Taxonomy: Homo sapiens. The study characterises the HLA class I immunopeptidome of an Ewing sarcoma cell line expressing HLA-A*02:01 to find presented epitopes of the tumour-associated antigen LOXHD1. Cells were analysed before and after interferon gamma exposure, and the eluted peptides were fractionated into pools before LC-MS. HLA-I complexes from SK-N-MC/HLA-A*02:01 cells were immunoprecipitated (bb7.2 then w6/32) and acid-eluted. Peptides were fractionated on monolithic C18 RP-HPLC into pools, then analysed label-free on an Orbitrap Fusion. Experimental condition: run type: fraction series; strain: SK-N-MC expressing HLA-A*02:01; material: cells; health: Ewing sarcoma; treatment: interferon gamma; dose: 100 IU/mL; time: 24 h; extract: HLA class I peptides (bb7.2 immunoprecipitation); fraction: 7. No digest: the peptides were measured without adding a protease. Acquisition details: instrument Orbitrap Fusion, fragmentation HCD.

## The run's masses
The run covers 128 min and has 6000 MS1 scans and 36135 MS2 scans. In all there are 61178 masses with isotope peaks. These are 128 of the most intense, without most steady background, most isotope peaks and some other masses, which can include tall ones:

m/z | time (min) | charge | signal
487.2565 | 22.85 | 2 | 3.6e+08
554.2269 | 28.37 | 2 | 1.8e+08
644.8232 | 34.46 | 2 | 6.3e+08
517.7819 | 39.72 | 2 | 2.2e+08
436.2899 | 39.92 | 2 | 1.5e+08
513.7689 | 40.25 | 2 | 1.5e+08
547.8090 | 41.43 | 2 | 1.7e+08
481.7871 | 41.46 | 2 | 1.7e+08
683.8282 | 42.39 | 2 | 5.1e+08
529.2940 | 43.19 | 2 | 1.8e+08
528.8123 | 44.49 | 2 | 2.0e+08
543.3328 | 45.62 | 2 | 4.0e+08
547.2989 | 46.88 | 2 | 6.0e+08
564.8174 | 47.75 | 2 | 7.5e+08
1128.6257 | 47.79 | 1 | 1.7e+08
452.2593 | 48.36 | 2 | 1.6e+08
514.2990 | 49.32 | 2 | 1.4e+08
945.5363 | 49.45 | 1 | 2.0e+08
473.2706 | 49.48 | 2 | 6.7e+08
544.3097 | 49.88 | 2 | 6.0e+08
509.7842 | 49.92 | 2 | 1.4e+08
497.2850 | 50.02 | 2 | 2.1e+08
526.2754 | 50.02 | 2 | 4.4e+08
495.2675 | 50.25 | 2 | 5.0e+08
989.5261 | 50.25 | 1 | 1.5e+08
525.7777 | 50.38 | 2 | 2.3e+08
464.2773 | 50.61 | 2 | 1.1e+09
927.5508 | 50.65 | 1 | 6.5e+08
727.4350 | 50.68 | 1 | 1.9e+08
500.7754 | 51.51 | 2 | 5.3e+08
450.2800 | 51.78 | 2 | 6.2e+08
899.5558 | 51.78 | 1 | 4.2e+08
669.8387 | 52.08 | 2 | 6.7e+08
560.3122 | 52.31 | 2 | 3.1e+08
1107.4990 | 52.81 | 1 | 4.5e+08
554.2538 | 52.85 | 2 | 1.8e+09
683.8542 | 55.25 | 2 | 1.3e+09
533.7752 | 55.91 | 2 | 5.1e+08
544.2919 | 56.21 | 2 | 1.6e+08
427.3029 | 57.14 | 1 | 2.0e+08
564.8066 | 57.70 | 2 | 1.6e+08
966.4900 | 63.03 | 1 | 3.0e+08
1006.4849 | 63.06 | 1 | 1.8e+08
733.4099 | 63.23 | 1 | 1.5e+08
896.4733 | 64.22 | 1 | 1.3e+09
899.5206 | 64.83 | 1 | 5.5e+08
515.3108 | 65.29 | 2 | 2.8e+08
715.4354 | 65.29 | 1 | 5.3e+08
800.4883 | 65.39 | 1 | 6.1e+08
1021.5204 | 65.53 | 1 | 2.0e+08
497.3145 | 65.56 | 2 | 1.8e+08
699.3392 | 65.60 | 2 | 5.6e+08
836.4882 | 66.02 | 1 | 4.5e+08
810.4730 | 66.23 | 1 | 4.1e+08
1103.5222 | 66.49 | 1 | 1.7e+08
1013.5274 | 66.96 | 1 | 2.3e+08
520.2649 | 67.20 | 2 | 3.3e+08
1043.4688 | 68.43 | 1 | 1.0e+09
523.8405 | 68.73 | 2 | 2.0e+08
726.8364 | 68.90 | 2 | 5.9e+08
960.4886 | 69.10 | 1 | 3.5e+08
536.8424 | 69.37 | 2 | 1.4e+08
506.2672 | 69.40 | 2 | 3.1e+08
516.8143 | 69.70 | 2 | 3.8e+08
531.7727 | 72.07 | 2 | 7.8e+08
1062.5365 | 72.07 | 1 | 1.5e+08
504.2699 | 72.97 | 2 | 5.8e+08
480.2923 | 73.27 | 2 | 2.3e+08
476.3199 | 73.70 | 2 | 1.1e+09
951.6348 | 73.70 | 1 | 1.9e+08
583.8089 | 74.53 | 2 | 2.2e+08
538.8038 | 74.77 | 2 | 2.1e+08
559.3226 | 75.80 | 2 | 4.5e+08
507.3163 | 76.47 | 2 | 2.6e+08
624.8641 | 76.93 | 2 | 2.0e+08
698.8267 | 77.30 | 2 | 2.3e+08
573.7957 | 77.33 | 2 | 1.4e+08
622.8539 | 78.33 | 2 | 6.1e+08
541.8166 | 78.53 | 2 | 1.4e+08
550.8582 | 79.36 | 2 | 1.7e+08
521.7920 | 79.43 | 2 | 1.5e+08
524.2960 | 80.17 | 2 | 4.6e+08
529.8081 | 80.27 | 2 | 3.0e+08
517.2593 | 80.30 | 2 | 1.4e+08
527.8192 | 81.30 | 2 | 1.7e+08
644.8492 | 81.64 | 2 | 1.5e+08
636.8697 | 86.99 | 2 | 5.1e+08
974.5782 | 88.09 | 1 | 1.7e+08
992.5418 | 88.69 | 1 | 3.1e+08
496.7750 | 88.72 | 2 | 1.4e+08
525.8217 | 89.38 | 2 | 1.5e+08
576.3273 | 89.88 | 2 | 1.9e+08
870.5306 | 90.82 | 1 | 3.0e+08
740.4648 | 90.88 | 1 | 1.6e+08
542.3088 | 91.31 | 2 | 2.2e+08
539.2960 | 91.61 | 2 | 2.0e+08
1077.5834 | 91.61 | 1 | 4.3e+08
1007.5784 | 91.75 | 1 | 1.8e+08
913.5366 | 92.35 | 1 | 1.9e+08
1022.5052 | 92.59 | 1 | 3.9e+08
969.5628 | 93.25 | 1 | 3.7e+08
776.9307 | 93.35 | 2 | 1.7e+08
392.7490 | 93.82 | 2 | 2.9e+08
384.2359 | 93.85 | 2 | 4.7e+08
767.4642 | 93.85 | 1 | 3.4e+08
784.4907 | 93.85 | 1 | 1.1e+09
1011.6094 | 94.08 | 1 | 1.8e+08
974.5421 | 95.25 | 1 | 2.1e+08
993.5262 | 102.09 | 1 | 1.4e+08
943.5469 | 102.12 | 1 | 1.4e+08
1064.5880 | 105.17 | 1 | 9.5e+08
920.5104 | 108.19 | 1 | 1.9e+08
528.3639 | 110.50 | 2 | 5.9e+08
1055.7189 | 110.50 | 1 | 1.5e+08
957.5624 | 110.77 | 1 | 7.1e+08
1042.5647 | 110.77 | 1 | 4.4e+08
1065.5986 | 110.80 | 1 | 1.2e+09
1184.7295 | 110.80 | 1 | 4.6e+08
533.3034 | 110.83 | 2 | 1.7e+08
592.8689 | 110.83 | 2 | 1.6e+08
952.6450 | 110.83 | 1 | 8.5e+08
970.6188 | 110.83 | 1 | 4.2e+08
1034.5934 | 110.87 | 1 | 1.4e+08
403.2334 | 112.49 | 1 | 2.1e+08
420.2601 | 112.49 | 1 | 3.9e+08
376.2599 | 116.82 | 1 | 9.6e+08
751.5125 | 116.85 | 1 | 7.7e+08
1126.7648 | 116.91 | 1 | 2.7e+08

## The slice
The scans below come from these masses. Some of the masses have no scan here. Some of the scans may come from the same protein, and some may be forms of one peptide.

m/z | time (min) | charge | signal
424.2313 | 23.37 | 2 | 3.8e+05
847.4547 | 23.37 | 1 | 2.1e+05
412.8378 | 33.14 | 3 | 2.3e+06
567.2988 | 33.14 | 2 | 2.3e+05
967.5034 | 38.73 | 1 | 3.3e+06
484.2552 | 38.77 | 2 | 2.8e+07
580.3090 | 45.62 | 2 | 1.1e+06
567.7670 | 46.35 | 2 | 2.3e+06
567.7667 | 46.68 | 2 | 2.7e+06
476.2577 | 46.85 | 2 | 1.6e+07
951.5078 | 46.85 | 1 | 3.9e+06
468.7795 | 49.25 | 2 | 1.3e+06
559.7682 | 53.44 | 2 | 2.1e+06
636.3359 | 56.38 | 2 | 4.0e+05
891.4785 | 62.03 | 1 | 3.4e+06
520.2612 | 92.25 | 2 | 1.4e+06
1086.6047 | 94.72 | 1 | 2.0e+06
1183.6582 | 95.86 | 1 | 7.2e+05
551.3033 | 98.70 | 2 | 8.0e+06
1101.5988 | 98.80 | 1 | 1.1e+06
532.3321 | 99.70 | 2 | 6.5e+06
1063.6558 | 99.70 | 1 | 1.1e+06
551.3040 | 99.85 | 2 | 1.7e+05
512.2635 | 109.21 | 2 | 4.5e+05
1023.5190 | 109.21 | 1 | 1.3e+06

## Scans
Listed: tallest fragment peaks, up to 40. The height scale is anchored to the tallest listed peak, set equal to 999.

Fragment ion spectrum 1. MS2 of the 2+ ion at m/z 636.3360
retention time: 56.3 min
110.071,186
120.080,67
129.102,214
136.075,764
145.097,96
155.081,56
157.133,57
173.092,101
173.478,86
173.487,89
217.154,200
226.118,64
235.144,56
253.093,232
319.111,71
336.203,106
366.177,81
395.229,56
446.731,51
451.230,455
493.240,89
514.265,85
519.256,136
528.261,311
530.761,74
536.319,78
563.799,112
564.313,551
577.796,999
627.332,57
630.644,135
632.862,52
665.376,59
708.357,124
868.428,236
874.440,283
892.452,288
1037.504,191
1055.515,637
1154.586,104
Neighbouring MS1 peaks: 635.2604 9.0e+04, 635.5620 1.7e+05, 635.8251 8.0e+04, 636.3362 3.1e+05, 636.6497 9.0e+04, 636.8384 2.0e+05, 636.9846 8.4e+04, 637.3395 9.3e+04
Top hit: VVHDIPSGSYVV
Match probability: 0.99
Also possible: -
Explained peaks:
- 217.154: y2
- 708.357: y7
- 336.203: b3
- 451.230: b4
- 564.313: b5
- 892.452: b9
- 446.731: b9++
- 1055.515: b10
- 528.261: b10++
- 1154.586: b11
- 577.796: b11++
- 874.440: b9-H2O
- 1037.504: b10-H2O
- 519.256: b10-H2O++
- 536.319: a5
- 627.332: precursor-H2O++
- 253.093: HD internal
- 366.177: HDI internal
- 110.071: Imm-H
- 136.075: Imm-Y

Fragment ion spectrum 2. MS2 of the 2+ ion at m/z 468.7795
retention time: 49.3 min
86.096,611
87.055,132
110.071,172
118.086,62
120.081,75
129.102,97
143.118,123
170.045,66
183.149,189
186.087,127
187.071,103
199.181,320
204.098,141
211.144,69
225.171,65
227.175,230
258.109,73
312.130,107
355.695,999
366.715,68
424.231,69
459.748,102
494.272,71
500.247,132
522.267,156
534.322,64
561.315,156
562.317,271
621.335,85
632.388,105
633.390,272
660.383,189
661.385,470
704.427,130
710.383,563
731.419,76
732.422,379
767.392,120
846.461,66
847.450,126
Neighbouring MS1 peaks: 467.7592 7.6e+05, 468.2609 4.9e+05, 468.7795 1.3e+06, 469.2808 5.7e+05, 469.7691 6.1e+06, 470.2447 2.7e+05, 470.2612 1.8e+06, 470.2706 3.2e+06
Top hit: ILPISSHVA
Match probability: 0.55
Also possible: -
Explained peaks:
- 500.247: y5
- 710.383: y7
- 355.695: y7++
- 227.175: b2
- 199.181: a2
- 183.149: LP-CO internal
- 211.144: LP internal
- 312.130: SSH internal
- 522.267: PISSH internal
- 621.335: PISSHV internal
- 86.096: Imm-L/I
- 110.071: Imm-H

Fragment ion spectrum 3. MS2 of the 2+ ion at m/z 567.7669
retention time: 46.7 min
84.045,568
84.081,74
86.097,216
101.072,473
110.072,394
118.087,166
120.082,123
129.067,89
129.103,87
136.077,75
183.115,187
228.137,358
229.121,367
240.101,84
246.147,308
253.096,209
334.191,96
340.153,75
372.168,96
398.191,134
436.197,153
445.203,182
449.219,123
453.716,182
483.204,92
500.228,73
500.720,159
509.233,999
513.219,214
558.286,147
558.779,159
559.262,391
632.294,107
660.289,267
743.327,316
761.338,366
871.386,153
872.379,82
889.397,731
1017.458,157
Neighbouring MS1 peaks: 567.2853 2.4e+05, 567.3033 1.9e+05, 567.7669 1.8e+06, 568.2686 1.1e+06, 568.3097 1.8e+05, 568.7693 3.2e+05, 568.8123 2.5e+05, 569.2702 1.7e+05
Top hit: M(ox)LHDFTQQV
Match probability: 0.99
Also possible: -
Explained peaks:
- 118.087: y1
- 246.147: y2
- 398.191: b3
- 513.219: b4
- 660.289: b5
- 761.338: b6
- 889.397: b7
- 445.203: b7++
- 1017.458: b8
- 509.233: b8++
- 228.137: y2-H2O
- 229.121: y2-NH3
- 334.191: b3-CH4SO
- 449.219: b4-CH4SO
- 743.327: b6-H2O
- 372.168: b6-H2O++
- 871.386: b7-H2O
- 872.379: b7-NH3
- 436.197: b7-H2O++
- 500.228: b8-H2O++
- 500.720: b8-NH3++
- 632.294: a5
- 559.262: precursor-NH3++
- 253.096: HD internal
- 84.045: Imm-Q-NH3
- 86.097: Imm-L/I
- 101.072: Imm-Q
- 110.072: Imm-H
- 120.082: Imm-F

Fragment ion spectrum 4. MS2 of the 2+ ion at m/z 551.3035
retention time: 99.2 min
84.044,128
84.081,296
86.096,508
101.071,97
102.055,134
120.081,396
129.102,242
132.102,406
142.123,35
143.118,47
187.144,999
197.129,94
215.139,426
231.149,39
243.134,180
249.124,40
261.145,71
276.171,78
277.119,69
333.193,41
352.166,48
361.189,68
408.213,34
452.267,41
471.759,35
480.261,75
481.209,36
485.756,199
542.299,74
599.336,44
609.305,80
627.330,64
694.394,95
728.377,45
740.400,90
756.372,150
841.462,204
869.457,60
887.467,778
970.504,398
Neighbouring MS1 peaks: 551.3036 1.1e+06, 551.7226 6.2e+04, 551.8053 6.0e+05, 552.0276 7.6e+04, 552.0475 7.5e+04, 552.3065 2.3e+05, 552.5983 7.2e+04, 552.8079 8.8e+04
Top hit: TLFKGFFEL
Match probability: 0.99
Also possible: -
Explained peaks:
- 132.102: y1
- 261.145: y2
- 408.213: y3
- 740.400: y6
- 887.467: y7
- 215.139: b2
- 694.394: b6
- 841.462: b7
- 970.504: b8
- 485.756: b8++
- 243.134: y2-H2O
- 869.457: y7-H2O
- 197.129: b2-H2O
- 187.144: a2
- 542.299: precursor-H2O++
- 249.124: FE-CO internal
- 276.171: FK internal
- 277.119: FE internal
- 333.193: FKG internal
- 352.166: GFF internal
- 480.261: FKGF internal
- 481.209: GFFE internal
- 84.044: Imm-E-H2O
- 84.081: Imm-K-NH3
- 86.096: Imm-L/I
- 102.055: Imm-E
- 120.081: Imm-F

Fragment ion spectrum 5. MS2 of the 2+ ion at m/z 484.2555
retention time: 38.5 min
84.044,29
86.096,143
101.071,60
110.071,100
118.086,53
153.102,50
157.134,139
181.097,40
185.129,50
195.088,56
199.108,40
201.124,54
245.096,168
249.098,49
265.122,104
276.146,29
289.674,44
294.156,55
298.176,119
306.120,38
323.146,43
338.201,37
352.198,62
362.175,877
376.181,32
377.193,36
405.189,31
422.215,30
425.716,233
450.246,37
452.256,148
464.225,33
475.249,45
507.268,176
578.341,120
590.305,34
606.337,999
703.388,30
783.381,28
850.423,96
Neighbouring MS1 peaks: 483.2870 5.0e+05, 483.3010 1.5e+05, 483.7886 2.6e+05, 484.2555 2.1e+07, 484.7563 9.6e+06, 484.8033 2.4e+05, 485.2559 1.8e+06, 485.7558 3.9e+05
Top hit: AIQHGVPM(ox)V
Match probability: 0.99
Also possible: -
Explained peaks:
- 118.086: y1
- 265.122: y2
- 362.175: y3
- 783.381: y7
- 185.129: b2
- 450.246: b4
- 507.268: b5
- 606.337: b6
- 703.388: b7
- 352.198: b7++
- 850.423: b8
- 425.716: b8++
- 201.124: y2-CH4SO
- 298.176: y3-CH4SO
- 157.134: a2
- 578.341: a6
- 452.256: precursor-CH4SO++
- 475.249: precursor-H2O++
- 195.088: HG internal
- 245.096: PM(ox) internal
- 294.156: HGV internal
- 323.146: QHG internal
- 422.215: QHGV internal
- 84.044: Imm-Q-NH3
- 86.096: Imm-L/I
- 101.071: Imm-Q
- 110.071: Imm-H

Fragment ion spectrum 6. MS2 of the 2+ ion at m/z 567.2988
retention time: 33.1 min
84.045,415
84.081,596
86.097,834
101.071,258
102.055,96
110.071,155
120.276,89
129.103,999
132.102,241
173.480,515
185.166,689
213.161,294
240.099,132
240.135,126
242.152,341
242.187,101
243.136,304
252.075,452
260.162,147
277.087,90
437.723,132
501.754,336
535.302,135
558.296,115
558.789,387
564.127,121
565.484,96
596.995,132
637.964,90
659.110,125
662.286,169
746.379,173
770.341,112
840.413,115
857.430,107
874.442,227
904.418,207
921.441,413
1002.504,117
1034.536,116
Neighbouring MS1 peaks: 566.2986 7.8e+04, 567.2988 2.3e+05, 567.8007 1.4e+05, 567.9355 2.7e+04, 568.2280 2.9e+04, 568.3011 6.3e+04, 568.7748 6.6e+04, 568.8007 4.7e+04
Top hit: VLKEM(ox)EQQL
Match probability: 0.99
Also possible: -
Explained peaks:
- 132.102: y1
- 260.162: y2
- 921.441: y7
- 1034.536: y8
- 213.161: b2
- 746.379: b6
- 874.442: b7
- 437.723: b7++
- 1002.504: b8
- 501.754: b8++
- 242.152: y2-H2O
- 243.136: y2-NH3
- 904.418: y7-NH3
- 185.166: a2
- 535.302: precursor-CH4SO++
- 558.296: precursor-H2O++
- 558.789: precursor-NH3++
- 242.187: LK internal
- 277.087: EM(ox) internal
- 84.045: Imm-E-H2O
- 84.081: Imm-K-NH3
- 86.097: Imm-L/I
- 101.071: Imm-Q
- 102.055: Imm-E

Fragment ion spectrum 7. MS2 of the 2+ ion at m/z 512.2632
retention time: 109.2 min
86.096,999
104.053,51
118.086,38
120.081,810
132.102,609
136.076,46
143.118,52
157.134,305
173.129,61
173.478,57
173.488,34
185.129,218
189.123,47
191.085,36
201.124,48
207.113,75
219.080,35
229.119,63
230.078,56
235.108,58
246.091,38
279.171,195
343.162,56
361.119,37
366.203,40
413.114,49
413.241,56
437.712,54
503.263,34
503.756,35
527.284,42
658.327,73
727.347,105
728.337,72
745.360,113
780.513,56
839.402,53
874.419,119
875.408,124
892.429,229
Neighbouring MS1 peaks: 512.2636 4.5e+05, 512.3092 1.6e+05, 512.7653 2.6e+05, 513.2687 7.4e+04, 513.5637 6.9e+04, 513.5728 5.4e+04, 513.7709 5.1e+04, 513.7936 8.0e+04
Top hit: ALLDNMSFL
Match probability: 0.99
Also possible: -
Explained peaks:
- 132.102: y1
- 279.171: y2
- 366.203: y3
- 839.402: y7
- 185.129: b2
- 413.241: b4
- 527.284: b5
- 658.327: b6
- 745.360: b7
- 892.429: b8
- 727.347: b7-H2O
- 728.337: b7-NH3
- 874.419: b8-H2O
- 875.408: b8-NH3
- 157.134: a2
- 503.263: precursor-H2O++
- 503.756: precursor-NH3++
- 191.085: MS-CO internal
- 201.124: LD-CO internal
- 207.113: SF-CO internal
- 219.080: MS internal
- 229.119: LD internal
- 230.078: DN internal
- 235.108: SF internal
- 246.091: NM internal
- 343.162: LDN internal
- 361.119: DNM internal
- 86.096: Imm-L/I
- 104.053: Imm-M
- 120.081: Imm-F

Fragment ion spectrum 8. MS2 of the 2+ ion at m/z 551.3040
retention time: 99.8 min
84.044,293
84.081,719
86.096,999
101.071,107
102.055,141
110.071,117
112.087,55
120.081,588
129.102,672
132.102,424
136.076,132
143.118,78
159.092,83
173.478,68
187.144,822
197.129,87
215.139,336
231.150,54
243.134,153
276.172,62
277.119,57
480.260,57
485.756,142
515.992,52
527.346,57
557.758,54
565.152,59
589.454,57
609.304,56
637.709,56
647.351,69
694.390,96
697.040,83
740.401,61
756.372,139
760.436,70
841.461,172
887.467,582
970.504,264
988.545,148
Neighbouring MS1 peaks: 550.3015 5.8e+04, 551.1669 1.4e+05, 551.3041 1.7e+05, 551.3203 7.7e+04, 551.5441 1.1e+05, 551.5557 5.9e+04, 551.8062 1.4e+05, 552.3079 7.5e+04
The same precursor as scan 4. Shared peaks include scan 4's b2, b6, b7, b8, b8++, y1, y6 and y7.
Top hit: TLFKGFFEL
Match probability: 0.99
Also possible: -
Explained peaks:
- 132.102: y1
- 740.401: y6
- 887.467: y7
- 215.139: b2
- 694.390: b6
- 841.461: b7
- 970.504: b8
- 485.756: b8++
- 243.134: y2-H2O
- 197.129: b2-H2O
- 187.144: a2
- 276.172: FK internal
- 277.119: FE internal
- 480.260: FKGF internal
- 84.044: Imm-E-H2O
- 84.081: Imm-K-NH3
- 86.096: Imm-L/I
- 102.055: Imm-E
- 120.081: Imm-F

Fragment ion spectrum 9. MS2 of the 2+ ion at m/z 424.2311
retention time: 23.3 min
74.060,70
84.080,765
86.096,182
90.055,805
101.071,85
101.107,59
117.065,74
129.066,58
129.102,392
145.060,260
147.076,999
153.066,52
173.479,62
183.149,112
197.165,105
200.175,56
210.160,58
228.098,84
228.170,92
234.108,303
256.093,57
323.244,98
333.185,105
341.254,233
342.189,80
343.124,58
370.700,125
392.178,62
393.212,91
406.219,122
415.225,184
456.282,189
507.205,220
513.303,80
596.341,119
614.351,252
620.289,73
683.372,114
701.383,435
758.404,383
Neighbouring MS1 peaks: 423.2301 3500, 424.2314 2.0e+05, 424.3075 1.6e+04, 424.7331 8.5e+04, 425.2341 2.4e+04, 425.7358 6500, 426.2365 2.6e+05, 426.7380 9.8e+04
Top hit: KVIDGTSGA
Match probability: 0.99
Also possible: -
Explained peaks:
- 90.055: y1
- 147.076: y2
- 234.108: y3
- 392.178: y5
- 507.205: y6
- 620.289: y7
- 228.170: b2
- 341.254: b3
- 456.282: b4
- 513.303: b5
- 614.351: b6
- 701.383: b7
- 758.404: b8
- 129.066: y2-H2O
- 210.160: b2-H2O
- 323.244: b3-H2O
- 596.341: b6-H2O
- 683.372: b7-H2O
- 342.189: b7-H2O++
- 370.700: b8-H2O++
- 101.107: a1
- 200.175: a2
- 415.225: precursor-H2O++
- 117.065: SG-CO internal
- 145.060: SG internal
- 74.060: Imm-T
- 84.080: Imm-K-NH3
- 86.096: Imm-L/I

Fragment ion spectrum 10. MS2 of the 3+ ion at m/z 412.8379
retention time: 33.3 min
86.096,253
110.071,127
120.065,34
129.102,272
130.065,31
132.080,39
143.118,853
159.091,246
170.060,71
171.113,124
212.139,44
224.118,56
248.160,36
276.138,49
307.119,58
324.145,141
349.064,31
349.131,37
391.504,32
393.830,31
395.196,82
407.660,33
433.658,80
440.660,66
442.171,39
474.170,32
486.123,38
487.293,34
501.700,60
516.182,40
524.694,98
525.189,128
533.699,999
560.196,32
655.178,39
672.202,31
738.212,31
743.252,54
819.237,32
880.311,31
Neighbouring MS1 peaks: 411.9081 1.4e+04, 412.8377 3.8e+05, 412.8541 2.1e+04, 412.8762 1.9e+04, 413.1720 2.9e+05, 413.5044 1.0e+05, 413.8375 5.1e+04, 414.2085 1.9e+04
Top hit: not identified

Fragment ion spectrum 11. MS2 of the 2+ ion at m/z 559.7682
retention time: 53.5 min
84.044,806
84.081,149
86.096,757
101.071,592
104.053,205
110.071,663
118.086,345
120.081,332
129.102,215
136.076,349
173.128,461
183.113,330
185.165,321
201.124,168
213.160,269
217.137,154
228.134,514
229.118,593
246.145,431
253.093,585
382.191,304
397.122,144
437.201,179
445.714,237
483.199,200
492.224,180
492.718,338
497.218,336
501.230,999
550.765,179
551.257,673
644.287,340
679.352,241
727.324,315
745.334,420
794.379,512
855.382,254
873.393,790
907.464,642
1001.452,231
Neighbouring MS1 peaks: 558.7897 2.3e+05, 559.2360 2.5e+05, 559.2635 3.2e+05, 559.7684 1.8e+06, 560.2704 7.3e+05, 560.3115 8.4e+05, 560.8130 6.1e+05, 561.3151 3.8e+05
Compared with scan 3, the neutral mass is about 16.00 Da lighter. Recurring here: scan 3's y1 and y2. Moved by the same mass: scan 3's b3 to 382.191, b4 to 497.218, b5 to 644.287, b6 to 745.334, b7 to 873.393.
Top hit: MLHDFTQQV
Match probability: 0.99
Also possible: -
Explained peaks:
- 118.086: y1
- 246.145: y2
- 382.191: b3
- 497.218: b4
- 644.287: b5
- 745.334: b6
- 873.393: b7
- 437.201: b7++
- 1001.452: b8
- 501.230: b8++
- 228.134: y2-H2O
- 229.118: y2-NH3
- 727.324: b6-H2O
- 855.382: b7-H2O
- 492.224: b8-H2O++
- 492.718: b8-NH3++
- 217.137: a2
- 550.765: precursor-H2O++
- 551.257: precursor-NH3++
- 253.093: HD internal
- 84.044: Imm-Q-NH3
- 86.096: Imm-L/I
- 101.071: Imm-Q
- 104.053: Imm-M
- 110.071: Imm-H
- 120.081: Imm-F

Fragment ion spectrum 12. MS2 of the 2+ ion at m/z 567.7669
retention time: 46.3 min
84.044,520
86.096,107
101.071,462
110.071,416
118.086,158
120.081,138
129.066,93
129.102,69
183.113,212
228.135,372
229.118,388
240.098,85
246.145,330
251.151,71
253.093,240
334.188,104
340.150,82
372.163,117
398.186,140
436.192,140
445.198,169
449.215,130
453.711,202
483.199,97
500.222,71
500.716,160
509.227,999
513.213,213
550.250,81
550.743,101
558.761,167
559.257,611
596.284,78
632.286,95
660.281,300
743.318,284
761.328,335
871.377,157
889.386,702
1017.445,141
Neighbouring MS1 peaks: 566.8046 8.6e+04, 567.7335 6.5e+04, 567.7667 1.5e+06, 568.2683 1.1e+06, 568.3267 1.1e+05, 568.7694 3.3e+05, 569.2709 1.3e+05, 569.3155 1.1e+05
The same precursor as scan 3 and at about the same time. Shared peaks include that scan's b5, b6, b7, b7++, b8, b8++, y1 and y2.
Top hit: M(ox)LHDFTQQV
Match probability: 0.99
Also possible: -
Explained peaks:
- 118.086: y1
- 246.145: y2
- 398.186: b3
- 513.213: b4
- 660.281: b5
- 761.328: b6
- 889.386: b7
- 445.198: b7++
- 1017.445: b8
- 509.227: b8++
- 228.135: y2-H2O
- 229.118: y2-NH3
- 334.188: b3-CH4SO
- 449.215: b4-CH4SO
- 596.284: b5-CH4SO
- 743.318: b6-H2O
- 372.163: b6-H2O++
- 871.377: b7-H2O
- 436.192: b7-H2O++
- 500.222: b8-H2O++
- 500.716: b8-NH3++
- 632.286: a5
- 558.761: precursor-H2O++
- 559.257: precursor-NH3++
- 251.151: LH internal
- 253.093: HD internal
- 84.044: Imm-Q-NH3
- 86.096: Imm-L/I
- 101.071: Imm-Q
- 110.071: Imm-H
- 120.081: Imm-F

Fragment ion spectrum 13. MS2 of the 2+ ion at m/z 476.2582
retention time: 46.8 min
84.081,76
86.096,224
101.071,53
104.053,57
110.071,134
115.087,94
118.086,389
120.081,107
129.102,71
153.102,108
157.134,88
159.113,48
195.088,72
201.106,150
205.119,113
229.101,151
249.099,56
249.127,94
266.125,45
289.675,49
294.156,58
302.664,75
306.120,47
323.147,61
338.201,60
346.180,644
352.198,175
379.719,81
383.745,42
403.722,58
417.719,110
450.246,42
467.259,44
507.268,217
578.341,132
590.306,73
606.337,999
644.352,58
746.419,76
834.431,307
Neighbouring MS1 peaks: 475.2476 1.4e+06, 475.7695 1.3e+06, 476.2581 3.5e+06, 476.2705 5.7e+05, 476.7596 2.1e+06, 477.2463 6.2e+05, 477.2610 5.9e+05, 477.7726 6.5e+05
Against scan 5, this peptide measures about 15.99 Da lighter. Shared peaks include that scan's b4, b5, b6, b7++ and y1. Moved by the same mass, divided by the ion's charge: that scan's b8 to 834.431, b8++ to 417.719, y2 to 249.127, y3 to 346.180.
Top hit: AIQHGVPMV
Match probability: 0.99
Also possible: -
Explained peaks:
- 118.086: y1
- 249.127: y2
- 346.180: y3
- 450.246: b4
- 507.268: b5
- 606.337: b6
- 352.198: b7++
- 834.431: b8
- 417.719: b8++
- 157.134: a2
- 578.341: a6
- 195.088: HG internal
- 201.106: PM-CO internal
- 229.101: PM internal
- 266.125: QH internal
- 294.156: HGV internal
- 323.147: QHG internal
- 86.096: Imm-L/I
- 101.071: Imm-Q
- 104.053: Imm-M
- 110.071: Imm-H

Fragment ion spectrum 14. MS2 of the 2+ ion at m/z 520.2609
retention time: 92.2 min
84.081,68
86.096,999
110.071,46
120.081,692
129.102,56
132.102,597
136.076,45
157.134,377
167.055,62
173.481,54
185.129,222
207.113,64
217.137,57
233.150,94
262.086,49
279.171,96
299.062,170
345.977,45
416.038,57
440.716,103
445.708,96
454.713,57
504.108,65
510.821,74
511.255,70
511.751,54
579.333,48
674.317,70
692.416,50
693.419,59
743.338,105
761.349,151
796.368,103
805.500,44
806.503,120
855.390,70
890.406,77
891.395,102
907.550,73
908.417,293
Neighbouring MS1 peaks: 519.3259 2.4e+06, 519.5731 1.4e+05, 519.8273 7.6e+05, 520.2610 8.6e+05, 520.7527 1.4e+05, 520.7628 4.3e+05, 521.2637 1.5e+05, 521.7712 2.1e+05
Against scan 7, this peptide measures about 16.00 Da heavier. The peaks in common include that scan's b2, y1 and y2. Shifted by that mass: scan 7's b6 to 674.317, b7 to 761.349, b8 to 908.417, y7 to 855.390.
Top hit: ALLDNM(ox)SFL
Match probability: 0.99
Also possible: -
Explained peaks:
- 132.102: y1
- 279.171: y2
- 855.390: y7
- 185.129: b2
- 674.317: b6
- 761.349: b7
- 908.417: b8
- 743.338: b7-H2O
- 890.406: b8-H2O
- 891.395: b8-NH3
- 157.134: a2
- 511.255: precursor-H2O++
- 511.751: precursor-NH3++
- 262.086: NM(ox) internal
- 86.096: Imm-L/I
- 120.081: Imm-F

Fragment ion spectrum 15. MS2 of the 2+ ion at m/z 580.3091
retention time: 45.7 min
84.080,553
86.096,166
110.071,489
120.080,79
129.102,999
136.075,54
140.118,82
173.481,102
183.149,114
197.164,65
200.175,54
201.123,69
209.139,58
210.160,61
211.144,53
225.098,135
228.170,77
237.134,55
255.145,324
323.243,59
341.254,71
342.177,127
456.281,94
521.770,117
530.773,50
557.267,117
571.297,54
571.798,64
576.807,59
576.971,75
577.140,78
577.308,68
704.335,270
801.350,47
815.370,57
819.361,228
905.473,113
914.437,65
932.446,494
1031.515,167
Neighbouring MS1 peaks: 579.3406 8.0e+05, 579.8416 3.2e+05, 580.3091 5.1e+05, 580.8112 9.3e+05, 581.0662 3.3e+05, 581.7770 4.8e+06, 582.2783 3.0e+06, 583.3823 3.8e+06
Top hit: KVIDFGSASHV
Match probability: 0.99
Also possible: -
Explained peaks:
- 255.145: y2
- 342.177: y3
- 557.267: y6
- 704.335: y7
- 819.361: y8
- 932.446: y9
- 1031.515: y10
- 228.170: b2
- 341.254: b3
- 456.281: b4
- 905.473: b9
- 521.770: b10++
- 237.134: y2-H2O
- 801.350: y8-H2O
- 914.437: y9-H2O
- 210.160: b2-H2O
- 211.144: b2-NH3
- 323.243: b3-H2O
- 200.175: a2
- 571.297: precursor-H2O++
- 571.798: precursor-NH3++
- 225.098: SH internal
- 84.080: Imm-K-NH3
- 86.096: Imm-L/I
- 110.071: Imm-H
- 120.080: Imm-F

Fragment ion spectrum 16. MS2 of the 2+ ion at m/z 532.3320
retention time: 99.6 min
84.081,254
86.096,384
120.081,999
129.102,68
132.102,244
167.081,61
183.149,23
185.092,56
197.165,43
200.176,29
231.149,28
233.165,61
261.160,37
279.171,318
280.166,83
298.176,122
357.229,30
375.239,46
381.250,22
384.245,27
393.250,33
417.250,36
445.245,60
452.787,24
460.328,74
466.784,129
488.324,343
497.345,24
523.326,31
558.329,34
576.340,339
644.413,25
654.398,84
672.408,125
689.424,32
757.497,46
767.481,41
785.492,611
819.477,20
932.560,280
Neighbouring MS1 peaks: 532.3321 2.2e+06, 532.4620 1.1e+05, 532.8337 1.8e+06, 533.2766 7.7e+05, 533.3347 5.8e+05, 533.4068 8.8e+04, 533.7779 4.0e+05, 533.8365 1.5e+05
Top hit: KVFIPSLFL
Match probability: 0.99
Also possible: -
Explained peaks:
- 132.102: y1
- 279.171: y2
- 576.340: y5
- 689.424: y6
- 375.239: b3
- 488.324: b4
- 672.408: b6
- 785.492: b7
- 393.250: b7++
- 932.560: b8
- 466.784: b8++
- 261.160: y2-H2O
- 558.329: y5-H2O
- 357.229: b3-H2O
- 654.398: b6-H2O
- 767.481: b7-H2O
- 384.245: b7-H2O++
- 200.176: a2
- 460.328: a4
- 644.413: a6
- 757.497: a7
- 523.326: precursor-H2O++
- 167.081: PS-H2O internal
- 185.092: PS internal
- 280.166: IPS-H2O internal
- 298.176: IPS internal
- 445.245: FIPS internal
- 84.081: Imm-K-NH3
- 86.096: Imm-L/I
- 120.081: Imm-F

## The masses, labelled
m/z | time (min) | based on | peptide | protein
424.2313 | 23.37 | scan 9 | KVIDGTSGA | BIRC6
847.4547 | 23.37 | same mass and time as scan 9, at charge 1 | KVIDGTSGA | BIRC6
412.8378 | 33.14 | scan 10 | unlabelled | -
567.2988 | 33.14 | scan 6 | VLKEM(ox)EQQL | KIFC3
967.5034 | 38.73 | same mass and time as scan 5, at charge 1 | AIQHGVPM(ox)V | UGT3A2
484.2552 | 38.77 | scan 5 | AIQHGVPM(ox)V | UGT3A2
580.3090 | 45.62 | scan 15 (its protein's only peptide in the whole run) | KVIDFGSASHV | HIPK1 (or a close relative) (rests on one peptide)
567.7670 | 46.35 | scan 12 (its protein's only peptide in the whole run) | M(ox)LHDFTQQV | PIK3CG (rests on one peptide)
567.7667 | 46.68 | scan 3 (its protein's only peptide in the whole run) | M(ox)LHDFTQQV | PIK3CG (rests on one peptide)
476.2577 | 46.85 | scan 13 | AIQHGVPMV | UGT3A2
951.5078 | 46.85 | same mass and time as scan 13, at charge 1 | AIQHGVPMV | UGT3A2
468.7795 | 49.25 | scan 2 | ILPISSHVA (uncertain) | NAT10, if the peptide is right
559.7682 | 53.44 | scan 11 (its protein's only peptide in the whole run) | MLHDFTQQV | PIK3CG (rests on one peptide)
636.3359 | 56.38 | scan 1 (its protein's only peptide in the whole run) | VVHDIPSGSYVV | EMC7 (rests on one peptide)
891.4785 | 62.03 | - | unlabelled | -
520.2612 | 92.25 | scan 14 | ALLDNM(ox)SFL | BIRC6
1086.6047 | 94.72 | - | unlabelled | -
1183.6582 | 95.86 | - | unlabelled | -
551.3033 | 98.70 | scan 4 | TLFKGFFEL | DNPEP
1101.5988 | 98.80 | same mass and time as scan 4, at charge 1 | TLFKGFFEL | DNPEP
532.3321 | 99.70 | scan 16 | KVFIPSLFL | BNIP3L
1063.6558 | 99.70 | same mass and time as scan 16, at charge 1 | KVFIPSLFL | BNIP3L
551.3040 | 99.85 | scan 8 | TLFKGFFEL | DNPEP
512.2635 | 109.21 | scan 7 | ALLDNMSFL | BIRC6
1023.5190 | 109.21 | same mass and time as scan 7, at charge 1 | ALLDNMSFL | BIRC6

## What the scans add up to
- Scans 7, 9 and 14: 2 peptides of Dual E2 ubiquitin-conjugating enzyme/E3 ubiquitin-protein ligase BIRC6 (BIRC6, Q9NR09). These scans cover residues 92-100 and 1431-1439 of its 4857 residues.